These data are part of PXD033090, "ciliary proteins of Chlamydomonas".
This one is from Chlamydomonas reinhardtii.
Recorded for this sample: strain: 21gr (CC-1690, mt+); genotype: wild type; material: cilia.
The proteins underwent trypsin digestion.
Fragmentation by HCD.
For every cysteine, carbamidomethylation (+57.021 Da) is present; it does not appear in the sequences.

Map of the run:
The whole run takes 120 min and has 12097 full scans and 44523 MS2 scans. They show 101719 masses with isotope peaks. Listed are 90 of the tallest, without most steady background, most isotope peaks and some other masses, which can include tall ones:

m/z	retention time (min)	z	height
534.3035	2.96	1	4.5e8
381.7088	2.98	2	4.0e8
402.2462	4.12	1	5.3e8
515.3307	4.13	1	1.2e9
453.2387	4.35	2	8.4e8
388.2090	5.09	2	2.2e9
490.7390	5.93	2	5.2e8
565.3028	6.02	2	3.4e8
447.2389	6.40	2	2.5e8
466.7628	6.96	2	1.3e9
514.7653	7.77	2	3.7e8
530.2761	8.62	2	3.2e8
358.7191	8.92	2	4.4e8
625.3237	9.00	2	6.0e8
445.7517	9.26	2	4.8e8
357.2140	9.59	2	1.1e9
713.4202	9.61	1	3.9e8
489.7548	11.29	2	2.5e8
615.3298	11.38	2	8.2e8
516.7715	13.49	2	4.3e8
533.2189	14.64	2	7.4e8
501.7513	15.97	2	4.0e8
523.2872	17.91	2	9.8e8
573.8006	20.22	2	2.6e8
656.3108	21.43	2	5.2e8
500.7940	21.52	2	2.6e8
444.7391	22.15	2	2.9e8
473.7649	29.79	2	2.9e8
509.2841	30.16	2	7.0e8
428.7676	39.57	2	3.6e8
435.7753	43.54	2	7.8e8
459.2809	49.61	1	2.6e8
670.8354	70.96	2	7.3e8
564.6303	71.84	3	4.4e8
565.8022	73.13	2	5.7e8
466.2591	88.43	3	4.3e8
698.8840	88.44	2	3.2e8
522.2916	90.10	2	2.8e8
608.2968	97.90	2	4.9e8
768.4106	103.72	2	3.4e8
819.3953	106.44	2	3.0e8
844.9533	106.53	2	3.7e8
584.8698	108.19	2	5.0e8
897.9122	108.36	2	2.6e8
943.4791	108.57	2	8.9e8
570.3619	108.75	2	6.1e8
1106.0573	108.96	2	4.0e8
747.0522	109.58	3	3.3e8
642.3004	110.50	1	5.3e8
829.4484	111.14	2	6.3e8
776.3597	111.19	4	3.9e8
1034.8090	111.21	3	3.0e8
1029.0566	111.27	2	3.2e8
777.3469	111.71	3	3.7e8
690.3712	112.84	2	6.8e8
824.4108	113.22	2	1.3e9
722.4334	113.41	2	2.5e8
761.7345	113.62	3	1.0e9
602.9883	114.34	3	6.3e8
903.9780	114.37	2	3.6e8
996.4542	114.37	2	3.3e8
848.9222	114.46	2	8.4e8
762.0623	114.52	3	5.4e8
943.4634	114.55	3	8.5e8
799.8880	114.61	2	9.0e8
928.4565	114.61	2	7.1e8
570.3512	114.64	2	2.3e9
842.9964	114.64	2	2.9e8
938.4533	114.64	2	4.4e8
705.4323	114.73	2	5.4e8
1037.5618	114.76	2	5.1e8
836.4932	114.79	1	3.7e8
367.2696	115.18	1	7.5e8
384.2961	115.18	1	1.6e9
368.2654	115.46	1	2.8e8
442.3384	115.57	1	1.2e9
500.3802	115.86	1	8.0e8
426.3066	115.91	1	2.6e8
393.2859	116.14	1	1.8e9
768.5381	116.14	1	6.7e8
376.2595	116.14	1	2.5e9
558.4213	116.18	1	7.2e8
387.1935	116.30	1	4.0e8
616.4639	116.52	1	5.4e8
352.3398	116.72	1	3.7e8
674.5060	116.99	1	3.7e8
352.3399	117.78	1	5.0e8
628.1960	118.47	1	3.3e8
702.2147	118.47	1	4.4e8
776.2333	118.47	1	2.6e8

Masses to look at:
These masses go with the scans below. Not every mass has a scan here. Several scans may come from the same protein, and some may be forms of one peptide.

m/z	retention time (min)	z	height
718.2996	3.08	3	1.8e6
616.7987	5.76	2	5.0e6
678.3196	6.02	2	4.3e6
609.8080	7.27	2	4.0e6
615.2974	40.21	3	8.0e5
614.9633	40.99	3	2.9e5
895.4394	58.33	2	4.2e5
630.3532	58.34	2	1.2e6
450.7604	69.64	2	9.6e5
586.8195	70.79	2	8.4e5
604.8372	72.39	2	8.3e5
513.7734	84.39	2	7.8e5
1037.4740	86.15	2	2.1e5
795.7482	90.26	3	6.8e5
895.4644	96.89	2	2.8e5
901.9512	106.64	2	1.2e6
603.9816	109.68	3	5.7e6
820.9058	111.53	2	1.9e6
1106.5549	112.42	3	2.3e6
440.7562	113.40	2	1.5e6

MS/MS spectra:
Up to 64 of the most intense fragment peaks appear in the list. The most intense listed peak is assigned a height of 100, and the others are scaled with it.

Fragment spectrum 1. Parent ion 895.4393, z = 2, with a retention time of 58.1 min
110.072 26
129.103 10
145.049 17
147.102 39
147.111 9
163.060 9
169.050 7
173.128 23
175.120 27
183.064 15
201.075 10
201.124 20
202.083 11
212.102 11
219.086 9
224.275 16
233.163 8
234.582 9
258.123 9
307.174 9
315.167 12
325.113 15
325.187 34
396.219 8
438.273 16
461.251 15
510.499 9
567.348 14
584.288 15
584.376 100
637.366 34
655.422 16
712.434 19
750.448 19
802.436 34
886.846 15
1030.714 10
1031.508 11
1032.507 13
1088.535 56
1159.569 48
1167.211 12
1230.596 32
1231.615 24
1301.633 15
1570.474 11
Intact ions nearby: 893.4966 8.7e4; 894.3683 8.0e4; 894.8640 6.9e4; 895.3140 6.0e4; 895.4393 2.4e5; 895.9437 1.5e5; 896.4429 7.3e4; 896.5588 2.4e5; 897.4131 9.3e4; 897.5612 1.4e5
Suggested sequence: SLNSSAAAGGGDSGLLQER
Conf.: 0.99
Source protein: Uncharacterized protein (CHLRE_06g308000v5, A0A2K3DRH4)
Fragment ions:
175.120  y1
802.436  y7
1031.508  y10
1088.535  y11
1159.569  y12
1230.596  y13
1301.633  y14
201.124  b2
315.167  b3
173.128  a2
1032.507  y10 isotope

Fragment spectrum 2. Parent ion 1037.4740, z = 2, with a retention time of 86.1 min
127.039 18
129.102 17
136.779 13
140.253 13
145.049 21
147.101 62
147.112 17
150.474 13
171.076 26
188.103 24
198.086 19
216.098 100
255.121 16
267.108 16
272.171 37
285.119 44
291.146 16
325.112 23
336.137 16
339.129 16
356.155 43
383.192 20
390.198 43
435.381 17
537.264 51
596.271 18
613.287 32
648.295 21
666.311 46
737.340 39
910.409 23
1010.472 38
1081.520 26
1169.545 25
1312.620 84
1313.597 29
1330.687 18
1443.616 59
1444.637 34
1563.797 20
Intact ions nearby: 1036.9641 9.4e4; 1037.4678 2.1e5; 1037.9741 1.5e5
Suggested sequence: NTSASGLMGSSATTAAEFNEK
Conf.: 0.99
Source protein: Uncharacterized protein (CHLRE_06g308000v5, A0A2K3DRH4)
Fragment ions:
147.112  y1
390.198  y3
537.264  y4
666.311  y5
737.340  y6
1010.472  y9
1081.520  y10
1312.620  y13
1443.616  y14
216.098  b2
129.102  y1-H2O
648.295  y5-H2O
198.086  b2-H2O
285.119  b3-H2O
356.155  b4-H2O
613.287  b7-H2O
188.103  a2

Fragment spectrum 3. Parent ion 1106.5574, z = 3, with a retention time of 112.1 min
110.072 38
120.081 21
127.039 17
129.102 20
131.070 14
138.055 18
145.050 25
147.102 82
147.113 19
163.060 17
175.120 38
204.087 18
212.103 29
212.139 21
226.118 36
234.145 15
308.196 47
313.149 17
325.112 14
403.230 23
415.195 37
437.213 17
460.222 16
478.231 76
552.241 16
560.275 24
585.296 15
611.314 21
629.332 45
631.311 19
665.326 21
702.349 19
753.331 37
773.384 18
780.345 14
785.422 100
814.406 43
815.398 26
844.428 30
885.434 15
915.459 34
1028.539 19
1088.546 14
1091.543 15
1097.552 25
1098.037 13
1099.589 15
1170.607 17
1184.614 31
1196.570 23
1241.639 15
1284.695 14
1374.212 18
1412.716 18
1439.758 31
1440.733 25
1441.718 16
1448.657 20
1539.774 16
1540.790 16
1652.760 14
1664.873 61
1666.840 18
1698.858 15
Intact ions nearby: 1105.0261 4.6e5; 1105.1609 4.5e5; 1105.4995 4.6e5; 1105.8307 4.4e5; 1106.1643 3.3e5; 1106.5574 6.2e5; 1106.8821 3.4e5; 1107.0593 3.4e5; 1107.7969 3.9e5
Suggested sequence: HEFGPANPGAAGATTTTAPQPTAAALAAAAAGAAGER at M+1
Conf.: 0.90
Source protein: Uncharacterized protein (CHLRE_06g308000v5, A0A2K3DRH4)
Fragment ions:
175.120  y1
560.275  y6
631.311  y7
702.349  y8
773.384  y9
844.428  y10
915.459  y11
1028.539  y12
1099.589  y13
1170.607  y14
1241.639  y15
1439.758  y17
1664.873  y19
753.331  b7
1652.760  b18
415.195  y4-NH3
1097.552  y25-NH3^2
226.118  int GPA
437.213  int PANPG
110.072  H immonium
120.081  F immonium

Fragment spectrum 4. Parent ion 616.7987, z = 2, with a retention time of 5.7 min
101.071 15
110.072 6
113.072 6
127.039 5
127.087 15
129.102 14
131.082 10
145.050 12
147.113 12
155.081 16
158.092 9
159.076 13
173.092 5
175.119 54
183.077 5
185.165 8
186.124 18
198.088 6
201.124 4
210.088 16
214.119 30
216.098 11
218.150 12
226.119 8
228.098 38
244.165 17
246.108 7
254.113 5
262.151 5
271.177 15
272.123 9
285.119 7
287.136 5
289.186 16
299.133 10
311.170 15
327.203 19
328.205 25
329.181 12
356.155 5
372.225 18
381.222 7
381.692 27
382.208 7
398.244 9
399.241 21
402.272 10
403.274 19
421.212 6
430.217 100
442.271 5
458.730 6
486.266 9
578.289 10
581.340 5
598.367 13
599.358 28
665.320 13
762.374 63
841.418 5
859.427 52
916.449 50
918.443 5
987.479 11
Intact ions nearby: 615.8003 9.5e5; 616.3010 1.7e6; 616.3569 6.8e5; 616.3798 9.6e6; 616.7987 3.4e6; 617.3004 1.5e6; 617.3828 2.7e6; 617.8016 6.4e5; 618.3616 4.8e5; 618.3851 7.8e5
Suggested sequence: ASSAGPPSGSATSR
Conf.: 0.99
Source protein: Uncharacterized protein (CHLRE_06g308000v5, A0A2K3DRH4)
Fragment ions:
175.119  y1
262.151  y2
578.289  y6
665.320  y7
762.374  y8
381.692  y8^2
859.427  y9
430.217  y9^2
916.449  y10
458.730  y10^2
987.479  y11
159.076  b2
246.108  b3
158.092  y1-NH3
841.418  y9-H2O
421.212  y9-H2O^2
228.098  b3-H2O
299.133  b4-H2O
356.155  b5-H2O
131.082  a2
127.087  int GP-CO
155.081  int GP
173.092  int AT
198.088  int SAG-H2O
216.098  int SAG
226.119  int AGP

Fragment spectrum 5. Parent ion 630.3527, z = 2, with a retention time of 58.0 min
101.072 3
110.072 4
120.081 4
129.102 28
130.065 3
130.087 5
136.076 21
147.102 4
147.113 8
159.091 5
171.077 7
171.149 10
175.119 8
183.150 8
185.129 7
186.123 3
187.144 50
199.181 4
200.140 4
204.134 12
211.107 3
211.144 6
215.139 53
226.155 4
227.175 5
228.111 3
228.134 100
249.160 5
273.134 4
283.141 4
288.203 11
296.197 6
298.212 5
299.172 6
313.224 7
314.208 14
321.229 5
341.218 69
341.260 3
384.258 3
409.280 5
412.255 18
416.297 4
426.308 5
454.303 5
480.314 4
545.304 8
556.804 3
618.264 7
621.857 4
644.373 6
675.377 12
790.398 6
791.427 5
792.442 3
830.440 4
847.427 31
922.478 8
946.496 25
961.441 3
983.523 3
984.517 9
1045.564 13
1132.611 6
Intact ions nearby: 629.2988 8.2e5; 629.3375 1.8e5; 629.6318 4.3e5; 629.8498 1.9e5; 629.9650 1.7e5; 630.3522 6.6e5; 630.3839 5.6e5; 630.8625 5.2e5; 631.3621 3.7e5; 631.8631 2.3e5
Suggested sequence: TLVVGDTTQGLR
Conf.: 0.99
Source protein: Uncharacterized protein (CHLRE_06g308000v5, A0A2K3DRH4)
Fragment ions:
175.119  y1
288.203  y2
675.377  y6
790.398  y7
847.427  y8
946.496  y9
1045.564  y10
215.139  b2
314.208  b3
296.197  b3-H2O
187.144  a2
299.172  int QGL
101.072  Q immonium

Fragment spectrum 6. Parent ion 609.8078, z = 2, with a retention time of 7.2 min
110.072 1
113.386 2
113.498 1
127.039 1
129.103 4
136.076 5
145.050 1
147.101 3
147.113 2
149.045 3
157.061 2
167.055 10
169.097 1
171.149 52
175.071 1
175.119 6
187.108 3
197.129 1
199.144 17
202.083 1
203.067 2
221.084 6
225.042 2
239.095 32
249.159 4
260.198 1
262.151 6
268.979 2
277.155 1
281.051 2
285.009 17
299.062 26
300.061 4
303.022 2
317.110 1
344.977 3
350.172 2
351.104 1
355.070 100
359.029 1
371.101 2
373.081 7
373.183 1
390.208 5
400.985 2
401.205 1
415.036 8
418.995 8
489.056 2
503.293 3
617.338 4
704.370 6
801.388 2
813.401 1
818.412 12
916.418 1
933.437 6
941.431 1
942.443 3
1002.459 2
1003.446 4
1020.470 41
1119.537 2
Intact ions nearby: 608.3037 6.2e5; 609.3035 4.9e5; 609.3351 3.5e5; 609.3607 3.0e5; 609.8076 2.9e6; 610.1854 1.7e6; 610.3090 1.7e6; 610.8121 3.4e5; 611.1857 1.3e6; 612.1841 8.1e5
Suggested sequence: VVSDNSNLQSR
Conf.: 0.99
Source protein: Uncharacterized protein (CHLRE_06g308000v5, A0A2K3DRH4)
Fragment ions:
175.119  y1
262.151  y2
390.208  y3
503.293  y4
617.338  y5
704.370  y6
818.412  y7
933.437  y8
1020.470  y9
1119.537  y10
199.144  b2
401.205  b4
373.183  y3-NH3
801.388  y7-NH3
916.418  y8-NH3
1002.459  y9-H2O
1003.446  y9-NH3
171.149  a2
317.110  int SDN

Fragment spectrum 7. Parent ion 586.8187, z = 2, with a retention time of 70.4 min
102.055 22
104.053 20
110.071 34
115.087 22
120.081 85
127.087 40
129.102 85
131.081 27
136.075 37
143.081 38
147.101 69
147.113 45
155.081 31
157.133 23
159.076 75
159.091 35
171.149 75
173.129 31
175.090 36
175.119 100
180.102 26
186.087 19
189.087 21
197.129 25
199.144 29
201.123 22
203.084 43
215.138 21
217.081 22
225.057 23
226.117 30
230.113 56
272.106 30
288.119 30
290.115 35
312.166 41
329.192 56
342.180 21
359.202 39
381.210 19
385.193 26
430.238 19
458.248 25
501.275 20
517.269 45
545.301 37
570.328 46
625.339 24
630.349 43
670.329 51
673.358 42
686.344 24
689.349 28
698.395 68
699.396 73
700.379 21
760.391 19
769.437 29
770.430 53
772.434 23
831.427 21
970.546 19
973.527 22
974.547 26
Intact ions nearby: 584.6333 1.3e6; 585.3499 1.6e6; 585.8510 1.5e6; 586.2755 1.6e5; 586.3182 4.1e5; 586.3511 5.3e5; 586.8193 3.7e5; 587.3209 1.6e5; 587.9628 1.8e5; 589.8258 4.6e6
Suggested sequence: AMSLAGAGALPGR at M+1
Conf.: 0.99
Source protein: Uncharacterized protein (CHLRE_06g308000v5, A0A2K3DRH4)
Fragment ions:
175.119  y1
329.192  y3
570.328  y6
698.395  y8
769.437  y9
203.084  b2
290.115  b3
312.166  y3-NH3
272.106  b3-H2O
385.193  b4-H2O
175.090  a2
186.087  int GAG
104.053  M immonium
699.396  y8 isotope

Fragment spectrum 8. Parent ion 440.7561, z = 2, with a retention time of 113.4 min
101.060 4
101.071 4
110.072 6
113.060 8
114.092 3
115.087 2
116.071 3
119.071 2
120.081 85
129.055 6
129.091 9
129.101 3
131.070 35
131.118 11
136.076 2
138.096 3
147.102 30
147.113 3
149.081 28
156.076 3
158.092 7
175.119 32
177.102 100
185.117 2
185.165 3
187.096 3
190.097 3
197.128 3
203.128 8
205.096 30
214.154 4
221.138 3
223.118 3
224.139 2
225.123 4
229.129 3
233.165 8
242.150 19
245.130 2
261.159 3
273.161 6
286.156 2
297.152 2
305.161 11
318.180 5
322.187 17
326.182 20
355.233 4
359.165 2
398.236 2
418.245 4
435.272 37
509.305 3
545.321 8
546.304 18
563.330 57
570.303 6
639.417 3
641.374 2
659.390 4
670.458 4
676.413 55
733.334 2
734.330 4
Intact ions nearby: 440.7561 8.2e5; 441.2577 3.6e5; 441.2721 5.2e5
Suggested sequence: GFLQLFR
Conf.: 0.99
Source protein: Uncharacterized protein (CHLRE_06g308000v5, A0A2K3DRH4)
Fragment ions:
175.119  y1
322.187  y2
435.272  y3
563.330  y4
676.413  y5
205.096  b2
318.180  b3
158.092  y1-NH3
305.161  y2-NH3
418.245  y3-NH3
545.321  y4-H2O
546.304  y4-NH3
659.390  y5-NH3
177.102  a2
214.154  int LQ-CO
233.165  int FL-CO
242.150  int LQ
261.159  int FL
355.233  int LQL
101.071  Q immonium
120.081  F immonium

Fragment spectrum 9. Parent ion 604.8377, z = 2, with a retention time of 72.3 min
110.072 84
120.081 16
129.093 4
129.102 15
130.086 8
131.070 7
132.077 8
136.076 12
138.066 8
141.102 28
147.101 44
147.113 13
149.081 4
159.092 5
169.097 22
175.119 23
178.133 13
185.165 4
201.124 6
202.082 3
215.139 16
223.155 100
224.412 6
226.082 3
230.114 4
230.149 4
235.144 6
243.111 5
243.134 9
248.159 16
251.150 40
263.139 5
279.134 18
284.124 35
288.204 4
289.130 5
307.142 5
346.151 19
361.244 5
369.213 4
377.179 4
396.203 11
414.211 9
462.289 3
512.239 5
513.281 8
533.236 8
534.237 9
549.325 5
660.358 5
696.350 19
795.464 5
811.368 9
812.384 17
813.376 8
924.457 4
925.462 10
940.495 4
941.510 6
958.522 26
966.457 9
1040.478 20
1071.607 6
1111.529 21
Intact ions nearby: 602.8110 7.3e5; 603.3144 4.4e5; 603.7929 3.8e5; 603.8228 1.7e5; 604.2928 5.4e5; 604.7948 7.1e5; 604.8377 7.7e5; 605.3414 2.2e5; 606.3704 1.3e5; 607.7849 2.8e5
Suggested sequence: HIYVFSTLTK
Conf.: 0.99
Source protein: Uncharacterized protein (CHLRE_06g308000v5, A0A2K3DRH4)
Fragment ions:
147.113  y1
248.159  y2
361.244  y3
462.289  y4
549.325  y5
795.464  y7
958.522  y8
1071.607  y9
251.150  b2
414.211  b3
513.281  b4
660.358  b5
129.102  y1-H2O
130.086  y1-NH3
230.149  y2-H2O
941.510  y8-NH3
396.203  b3-H2O
223.155  a2
215.139  int TL
235.144  int YV-CO
263.139  int YV
110.072  H immonium
120.081  F immonium
136.076  Y immonium

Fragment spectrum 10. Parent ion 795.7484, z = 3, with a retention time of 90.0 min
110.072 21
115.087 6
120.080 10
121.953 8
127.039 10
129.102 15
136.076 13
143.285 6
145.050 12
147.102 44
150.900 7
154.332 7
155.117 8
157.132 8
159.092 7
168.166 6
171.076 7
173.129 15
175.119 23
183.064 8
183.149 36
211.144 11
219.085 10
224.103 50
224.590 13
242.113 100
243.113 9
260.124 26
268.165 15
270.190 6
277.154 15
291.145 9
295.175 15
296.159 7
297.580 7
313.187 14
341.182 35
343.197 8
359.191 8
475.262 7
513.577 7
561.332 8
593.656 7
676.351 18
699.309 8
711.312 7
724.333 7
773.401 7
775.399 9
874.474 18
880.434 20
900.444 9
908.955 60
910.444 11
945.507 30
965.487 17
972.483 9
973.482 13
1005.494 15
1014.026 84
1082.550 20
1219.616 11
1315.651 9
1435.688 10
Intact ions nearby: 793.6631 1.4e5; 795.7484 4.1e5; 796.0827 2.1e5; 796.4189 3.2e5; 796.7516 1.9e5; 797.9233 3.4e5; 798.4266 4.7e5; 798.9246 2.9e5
Suggested sequence: ASTVPIGPNLDTHHAGSIISQNR
Conf.: 0.99
Source protein: Uncharacterized protein (CHLRE_06g308000v5, A0A2K3DRH4)
Fragment ions:
175.119  y1
874.474  y8
945.507  y9
1082.550  y10
1219.616  y11
1435.688  y13
880.434  y16^2
908.955  y17^2
965.487  y18^2
1014.026  y19^2
260.124  b3
359.191  b4
900.444  y17-NH3^2
1005.494  y19-NH3^2
242.113  b3-H2O
341.182  b4-H2O
183.149  int PI-CO
211.144  int PI
268.165  int PIG
110.072  H immonium

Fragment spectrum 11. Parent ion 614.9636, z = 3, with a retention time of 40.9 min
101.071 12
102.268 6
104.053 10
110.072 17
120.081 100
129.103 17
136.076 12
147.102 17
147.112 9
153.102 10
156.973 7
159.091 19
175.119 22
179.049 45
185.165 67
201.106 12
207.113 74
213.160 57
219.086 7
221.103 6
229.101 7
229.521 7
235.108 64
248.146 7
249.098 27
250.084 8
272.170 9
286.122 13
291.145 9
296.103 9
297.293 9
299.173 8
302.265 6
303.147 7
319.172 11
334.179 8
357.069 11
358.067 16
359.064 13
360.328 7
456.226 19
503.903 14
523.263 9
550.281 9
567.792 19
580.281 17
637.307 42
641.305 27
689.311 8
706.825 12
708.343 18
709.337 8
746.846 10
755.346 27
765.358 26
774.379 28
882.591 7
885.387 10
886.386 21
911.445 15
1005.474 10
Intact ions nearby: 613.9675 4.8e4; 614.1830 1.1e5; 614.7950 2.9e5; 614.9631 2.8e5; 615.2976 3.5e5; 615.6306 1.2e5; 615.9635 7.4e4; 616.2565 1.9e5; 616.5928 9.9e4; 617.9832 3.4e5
Suggested sequence: SFVPMGQGQHGGGGSGGGLR
Conf.: 0.90
Source protein: Uncharacterized protein (CHLRE_06g308000v5, A0A2K3DRH4)
Fragment ions:
175.119  y1
774.379  y10
911.445  y11
456.226  y11^2
641.305  y15^2
706.825  y16^2
755.346  y17^2
503.903  y17^3
235.108  b2
334.179  b3
746.846  y17-NH3^2
207.113  a2
286.122  int PMG
101.071  Q immonium
104.053  M immonium
110.072  H immonium
120.081  F immonium

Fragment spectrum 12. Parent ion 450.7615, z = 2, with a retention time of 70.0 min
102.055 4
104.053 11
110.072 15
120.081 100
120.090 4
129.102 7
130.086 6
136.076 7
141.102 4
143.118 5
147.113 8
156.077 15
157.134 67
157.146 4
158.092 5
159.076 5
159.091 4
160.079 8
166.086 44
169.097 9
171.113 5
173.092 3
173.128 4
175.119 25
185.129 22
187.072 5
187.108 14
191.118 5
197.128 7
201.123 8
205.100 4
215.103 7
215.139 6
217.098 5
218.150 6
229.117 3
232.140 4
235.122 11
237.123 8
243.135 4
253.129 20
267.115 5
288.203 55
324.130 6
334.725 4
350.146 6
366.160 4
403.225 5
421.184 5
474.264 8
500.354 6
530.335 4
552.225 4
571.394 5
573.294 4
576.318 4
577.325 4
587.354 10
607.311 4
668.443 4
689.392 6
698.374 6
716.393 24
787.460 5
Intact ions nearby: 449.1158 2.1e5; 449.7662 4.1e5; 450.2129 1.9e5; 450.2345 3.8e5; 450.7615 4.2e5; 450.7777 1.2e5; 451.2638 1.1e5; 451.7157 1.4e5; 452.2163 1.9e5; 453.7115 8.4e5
Suggested sequence: AIELADLR
Conf.: 0.99
Source protein: Uncharacterized protein (CHLRE_06g308000v5, A0A2K3DRH4)
Fragment ions:
175.119  y1
288.203  y2
403.225  y3
474.264  y4
587.354  y5
716.393  y6
185.129  b2
158.092  y1-NH3
157.134  a2
102.055  E immonium

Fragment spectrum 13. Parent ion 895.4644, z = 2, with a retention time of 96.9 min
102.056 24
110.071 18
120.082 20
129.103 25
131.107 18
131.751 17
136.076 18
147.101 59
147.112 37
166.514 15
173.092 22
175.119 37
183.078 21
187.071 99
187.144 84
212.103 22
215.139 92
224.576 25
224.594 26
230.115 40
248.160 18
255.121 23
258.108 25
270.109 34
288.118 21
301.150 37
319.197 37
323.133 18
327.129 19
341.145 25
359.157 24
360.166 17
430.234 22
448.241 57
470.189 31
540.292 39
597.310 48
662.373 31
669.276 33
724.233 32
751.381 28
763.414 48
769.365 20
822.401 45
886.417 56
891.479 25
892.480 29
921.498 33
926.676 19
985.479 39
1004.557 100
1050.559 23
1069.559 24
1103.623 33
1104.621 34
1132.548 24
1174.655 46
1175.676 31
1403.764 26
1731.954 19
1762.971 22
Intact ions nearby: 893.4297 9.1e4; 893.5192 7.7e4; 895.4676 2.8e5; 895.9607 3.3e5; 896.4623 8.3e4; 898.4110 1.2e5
Suggested sequence: EAGETQAVLQTTIEATK
Conf.: 0.99
Source protein: Uncharacterized protein (CHLRE_06g308000v5, A0A2K3DRH4)
Fragment ions:
147.112  y1
248.160  y2
319.197  y3
448.241  y4
662.373  y6
763.414  y7
891.479  y8
1004.557  y9
1103.623  y10
1174.655  y11
1403.764  y13
258.108  b3
129.103  y1-H2O
430.234  y4-H2O
183.078  b2-H2O
470.189  b5-H2O
669.276  b7-H2O
102.056  a1
173.092  a2
230.115  a3
270.109  int GET-H2O
288.118  int GET
301.150  int TQA
341.145  int ETQ-H2O
359.157  int ETQ
1104.621  y10 isotope

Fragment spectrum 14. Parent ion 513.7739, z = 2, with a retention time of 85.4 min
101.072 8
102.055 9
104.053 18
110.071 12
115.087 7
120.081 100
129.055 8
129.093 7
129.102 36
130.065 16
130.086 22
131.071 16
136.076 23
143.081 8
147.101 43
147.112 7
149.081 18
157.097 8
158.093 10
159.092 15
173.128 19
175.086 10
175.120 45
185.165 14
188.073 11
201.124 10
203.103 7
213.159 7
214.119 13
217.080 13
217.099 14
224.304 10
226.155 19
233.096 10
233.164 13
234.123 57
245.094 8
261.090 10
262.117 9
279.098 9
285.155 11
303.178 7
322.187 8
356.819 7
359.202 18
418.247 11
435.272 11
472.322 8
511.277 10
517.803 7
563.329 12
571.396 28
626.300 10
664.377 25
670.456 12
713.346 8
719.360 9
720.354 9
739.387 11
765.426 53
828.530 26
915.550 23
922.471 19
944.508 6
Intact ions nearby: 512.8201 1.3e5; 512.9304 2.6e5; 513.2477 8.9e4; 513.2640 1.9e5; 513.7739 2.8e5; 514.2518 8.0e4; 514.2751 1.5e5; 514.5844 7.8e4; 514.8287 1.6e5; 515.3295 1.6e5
Suggested sequence: NFTTQLFR
Conf.: 0.99
Source protein: Uncharacterized protein (CHLRE_06g308000v5, A0A2K3DRH4)
Fragment ions:
175.120  y1
322.187  y2
435.272  y3
563.329  y4
664.377  y5
765.426  y6
262.117  b2
158.093  y1-NH3
418.247  y3-NH3
245.094  b2-NH3
234.123  a2
101.072  Q immonium
120.081  F immonium

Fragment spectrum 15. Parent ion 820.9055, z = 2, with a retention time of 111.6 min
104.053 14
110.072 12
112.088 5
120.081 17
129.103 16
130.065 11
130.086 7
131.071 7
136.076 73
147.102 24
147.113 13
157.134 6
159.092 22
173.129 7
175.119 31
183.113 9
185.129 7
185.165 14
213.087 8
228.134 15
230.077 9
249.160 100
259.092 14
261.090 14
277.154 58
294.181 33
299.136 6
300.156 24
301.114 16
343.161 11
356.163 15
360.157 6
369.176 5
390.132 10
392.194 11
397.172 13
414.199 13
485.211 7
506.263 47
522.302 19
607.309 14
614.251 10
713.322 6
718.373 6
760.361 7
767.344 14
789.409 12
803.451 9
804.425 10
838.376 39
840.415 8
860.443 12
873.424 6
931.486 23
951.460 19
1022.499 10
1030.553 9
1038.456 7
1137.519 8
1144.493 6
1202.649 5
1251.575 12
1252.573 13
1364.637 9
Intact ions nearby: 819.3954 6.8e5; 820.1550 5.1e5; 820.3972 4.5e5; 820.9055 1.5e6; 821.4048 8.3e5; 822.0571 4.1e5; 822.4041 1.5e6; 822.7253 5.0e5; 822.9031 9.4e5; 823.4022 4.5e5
Suggested sequence: LYLNDAIACTPDFK
Conf.: 0.99
Source protein: Uncharacterized protein (CHLRE_06g308000v5, A0A2K3DRH4)
Fragment ions:
147.113  y1
294.181  y2
506.263  y4
607.309  y5
767.344  y6
838.376  y7
951.460  y8
1022.499  y9
1137.519  y10
1251.575  y11
1364.637  y12
277.154  b2
129.103  y1-H2O
130.086  y1-NH3
249.160  a2
157.134  int AI-CO
185.129  int AI
213.087  int PD
228.134  int LN
230.077  int ND
300.156  int DAI
301.114  int NDA
343.161  int LND
360.157  int PDF
414.199  int LNDA
120.081  F immonium
136.076  Y immonium
1252.573  y11 isotope

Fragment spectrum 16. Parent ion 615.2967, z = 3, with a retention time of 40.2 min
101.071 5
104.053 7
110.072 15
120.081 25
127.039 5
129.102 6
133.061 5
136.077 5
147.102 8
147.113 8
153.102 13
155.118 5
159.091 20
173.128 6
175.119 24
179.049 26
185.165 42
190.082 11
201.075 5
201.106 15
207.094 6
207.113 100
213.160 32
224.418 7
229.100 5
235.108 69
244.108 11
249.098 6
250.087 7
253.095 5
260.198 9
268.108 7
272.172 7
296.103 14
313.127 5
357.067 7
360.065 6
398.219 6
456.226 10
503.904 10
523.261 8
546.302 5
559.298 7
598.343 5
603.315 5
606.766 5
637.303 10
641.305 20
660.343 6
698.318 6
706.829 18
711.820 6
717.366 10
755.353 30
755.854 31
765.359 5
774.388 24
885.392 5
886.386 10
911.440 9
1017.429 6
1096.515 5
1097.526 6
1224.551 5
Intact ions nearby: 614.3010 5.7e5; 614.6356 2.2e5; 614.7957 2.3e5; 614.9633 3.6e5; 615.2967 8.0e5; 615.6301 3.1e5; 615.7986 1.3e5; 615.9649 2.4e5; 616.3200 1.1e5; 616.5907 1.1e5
Suggested sequence: SFVPMGQGQHGGGGSGGGLR at M+1
Conf.: 0.99
Source protein: Uncharacterized protein (CHLRE_06g308000v5, A0A2K3DRH4)
Fragment ions:
175.119  y1
546.302  y6
603.315  y7
660.343  y8
717.366  y9
774.388  y10
911.440  y11
456.226  y11^2
1096.515  y13
641.305  y15^2
706.829  y16^2
755.353  y17^2
503.904  y17^3
235.108  b2
698.318  y16-NH3^2
207.113  a2
201.106  int PM-CO
229.100  int PM
101.071  Q immonium
104.053  M immonium
110.072  H immonium
120.081  F immonium
755.854  y17^2 isotope
1097.526  y13 isotope

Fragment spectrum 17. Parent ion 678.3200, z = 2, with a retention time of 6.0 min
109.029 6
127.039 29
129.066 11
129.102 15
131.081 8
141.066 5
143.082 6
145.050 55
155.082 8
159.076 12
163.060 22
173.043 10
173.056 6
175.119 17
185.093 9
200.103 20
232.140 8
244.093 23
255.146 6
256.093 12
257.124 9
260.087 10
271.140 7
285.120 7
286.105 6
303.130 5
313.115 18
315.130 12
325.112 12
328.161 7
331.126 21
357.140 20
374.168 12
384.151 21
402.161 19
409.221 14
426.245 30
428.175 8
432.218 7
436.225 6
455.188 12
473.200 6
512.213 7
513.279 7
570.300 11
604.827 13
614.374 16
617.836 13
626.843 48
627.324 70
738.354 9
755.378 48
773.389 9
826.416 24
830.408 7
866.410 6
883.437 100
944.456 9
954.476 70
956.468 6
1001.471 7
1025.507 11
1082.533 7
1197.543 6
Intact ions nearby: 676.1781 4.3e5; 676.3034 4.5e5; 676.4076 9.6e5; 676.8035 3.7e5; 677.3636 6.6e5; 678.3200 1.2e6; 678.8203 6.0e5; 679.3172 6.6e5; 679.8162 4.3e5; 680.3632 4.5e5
Suggested sequence: ASDGAAGAQGGSPGPR
Conf.: 0.99
Source protein: Uncharacterized protein (CHLRE_06g308000v5, A0A2K3DRH4)
Fragment ions:
175.119  y1
426.245  y4
513.279  y5
570.300  y6
627.324  y7
755.378  y8
826.416  y9
883.437  y10
954.476  y11
1025.507  y12
1082.533  y13
159.076  b2
331.126  b4
402.161  b5
473.200  b6
255.146  y2-NH3
409.221  y4-NH3
738.354  y8-NH3
866.410  y10-NH3
141.066  b2-H2O
256.093  b3-H2O
313.115  b4-H2O
384.151  b5-H2O
455.188  b6-H2O
512.213  b7-H2O
131.081  a2
303.130  a4
374.168  a5
129.066  int GA
143.082  int AA
155.082  int PG
173.056  int DG
185.093  int SP
200.103  int AQ
244.093  int DGA
257.124  int GAQ
260.087  int SDG
271.140  int AAGA
315.130  int DGAA
328.161  int AGAQ

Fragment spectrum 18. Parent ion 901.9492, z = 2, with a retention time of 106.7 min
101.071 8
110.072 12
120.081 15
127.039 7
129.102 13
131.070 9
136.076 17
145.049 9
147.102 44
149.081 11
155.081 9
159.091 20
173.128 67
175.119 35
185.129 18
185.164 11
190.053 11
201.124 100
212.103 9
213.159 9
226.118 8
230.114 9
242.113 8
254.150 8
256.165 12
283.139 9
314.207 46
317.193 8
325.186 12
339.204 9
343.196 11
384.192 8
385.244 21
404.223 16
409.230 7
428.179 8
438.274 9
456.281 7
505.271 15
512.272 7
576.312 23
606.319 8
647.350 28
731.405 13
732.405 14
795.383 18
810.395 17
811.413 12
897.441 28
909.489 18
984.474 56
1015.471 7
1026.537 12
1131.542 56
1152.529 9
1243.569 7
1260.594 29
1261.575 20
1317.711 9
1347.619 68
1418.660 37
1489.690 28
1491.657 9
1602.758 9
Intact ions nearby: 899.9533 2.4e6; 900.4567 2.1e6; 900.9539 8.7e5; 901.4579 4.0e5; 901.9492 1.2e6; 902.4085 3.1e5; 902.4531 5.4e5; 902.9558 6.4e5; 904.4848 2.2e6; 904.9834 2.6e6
Suggested sequence: TVLAASEFSSYAATSAAR
Conf.: 0.99
Source protein: Uncharacterized protein (CHLRE_06g308000v5, A0A2K3DRH4)
Fragment ions:
175.119  y1
317.193  y3
404.223  y4
505.271  y5
576.312  y6
647.350  y7
897.441  y9
984.474  y10
1131.542  y11
1260.594  y12
1347.619  y13
1418.660  y14
1489.690  y15
201.124  b2
314.207  b3
385.244  b4
456.281  b5
1243.569  y12-NH3
438.274  b5-H2O
173.128  a2
185.129  int LA
185.164  int VL-CO
212.103  int AAS-H2O
213.159  int VL
230.114  int AAS
256.165  int LAA
343.196  int LAAS
120.081  F immonium
136.076  Y immonium

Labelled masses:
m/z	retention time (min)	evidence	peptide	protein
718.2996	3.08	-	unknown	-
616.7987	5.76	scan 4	ASSAGPPSGSATSR	Uncharacterized protein (A0A2K3DRH4)
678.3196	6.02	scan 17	ASDGAAGAQGGSPGPR	Uncharacterized protein (A0A2K3DRH4)
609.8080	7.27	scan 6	VVSDNSNLQSR	Uncharacterized protein (A0A2K3DRH4)
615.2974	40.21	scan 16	SFVPMGQGQHGGGGSGGGLR at M+1	Uncharacterized protein (A0A2K3DRH4)
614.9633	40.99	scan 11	SFVPMGQGQHGGGGSGGGLR	Uncharacterized protein (A0A2K3DRH4)
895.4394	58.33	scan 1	SLNSSAAAGGGDSGLLQER	Uncharacterized protein (A0A2K3DRH4)
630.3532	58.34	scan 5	TLVVGDTTQGLR	Uncharacterized protein (A0A2K3DRH4)
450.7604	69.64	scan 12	AIELADLR	Uncharacterized protein (A0A2K3DRH4)
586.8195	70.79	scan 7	AMSLAGAGALPGR at M+1	Uncharacterized protein (A0A2K3DRH4)
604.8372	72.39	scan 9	HIYVFSTLTK	Uncharacterized protein (A0A2K3DRH4)
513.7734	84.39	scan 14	NFTTQLFR	Uncharacterized protein (A0A2K3DRH4)
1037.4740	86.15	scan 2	NTSASGLMGSSATTAAEFNEK	Uncharacterized protein (A0A2K3DRH4)
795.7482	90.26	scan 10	ASTVPIGPNLDTHHAGSIISQNR	Uncharacterized protein (A0A2K3DRH4)
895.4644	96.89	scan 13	EAGETQAVLQTTIEATK	Uncharacterized protein (A0A2K3DRH4)
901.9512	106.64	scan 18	TVLAASEFSSYAATSAAR	Uncharacterized protein (A0A2K3DRH4)
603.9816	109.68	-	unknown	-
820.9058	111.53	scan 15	LYLNDAIACTPDFK	Uncharacterized protein (A0A2K3DRH4)
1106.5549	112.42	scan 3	HEFGPANPGAAGATTTTAPQPTAAALAAAAAGAAGER at M+1	Uncharacterized protein (A0A2K3DRH4)
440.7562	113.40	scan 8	GFLQLFR	Uncharacterized protein (A0A2K3DRH4)

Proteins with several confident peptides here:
- Scans 1, 2, 3, 4, 5, 6, 7, 8, 9, 10, 11, 12, 13, 14, 15, 16, 17 and 18: 17 peptides of Uncharacterized protein (CHLRE_06g308000v5, A0A2K3DRH4). These scans cover residues 313-319, 485-521, 568-577, 628-653, 730-752, 922-934, 966-983, 1145-1161, 1337-1347, 1371-1378, 1438-1458, 1523-1530, 1622-1637, 1722-1740, 1874-1887 and 1966-1985 of its 1989 residues.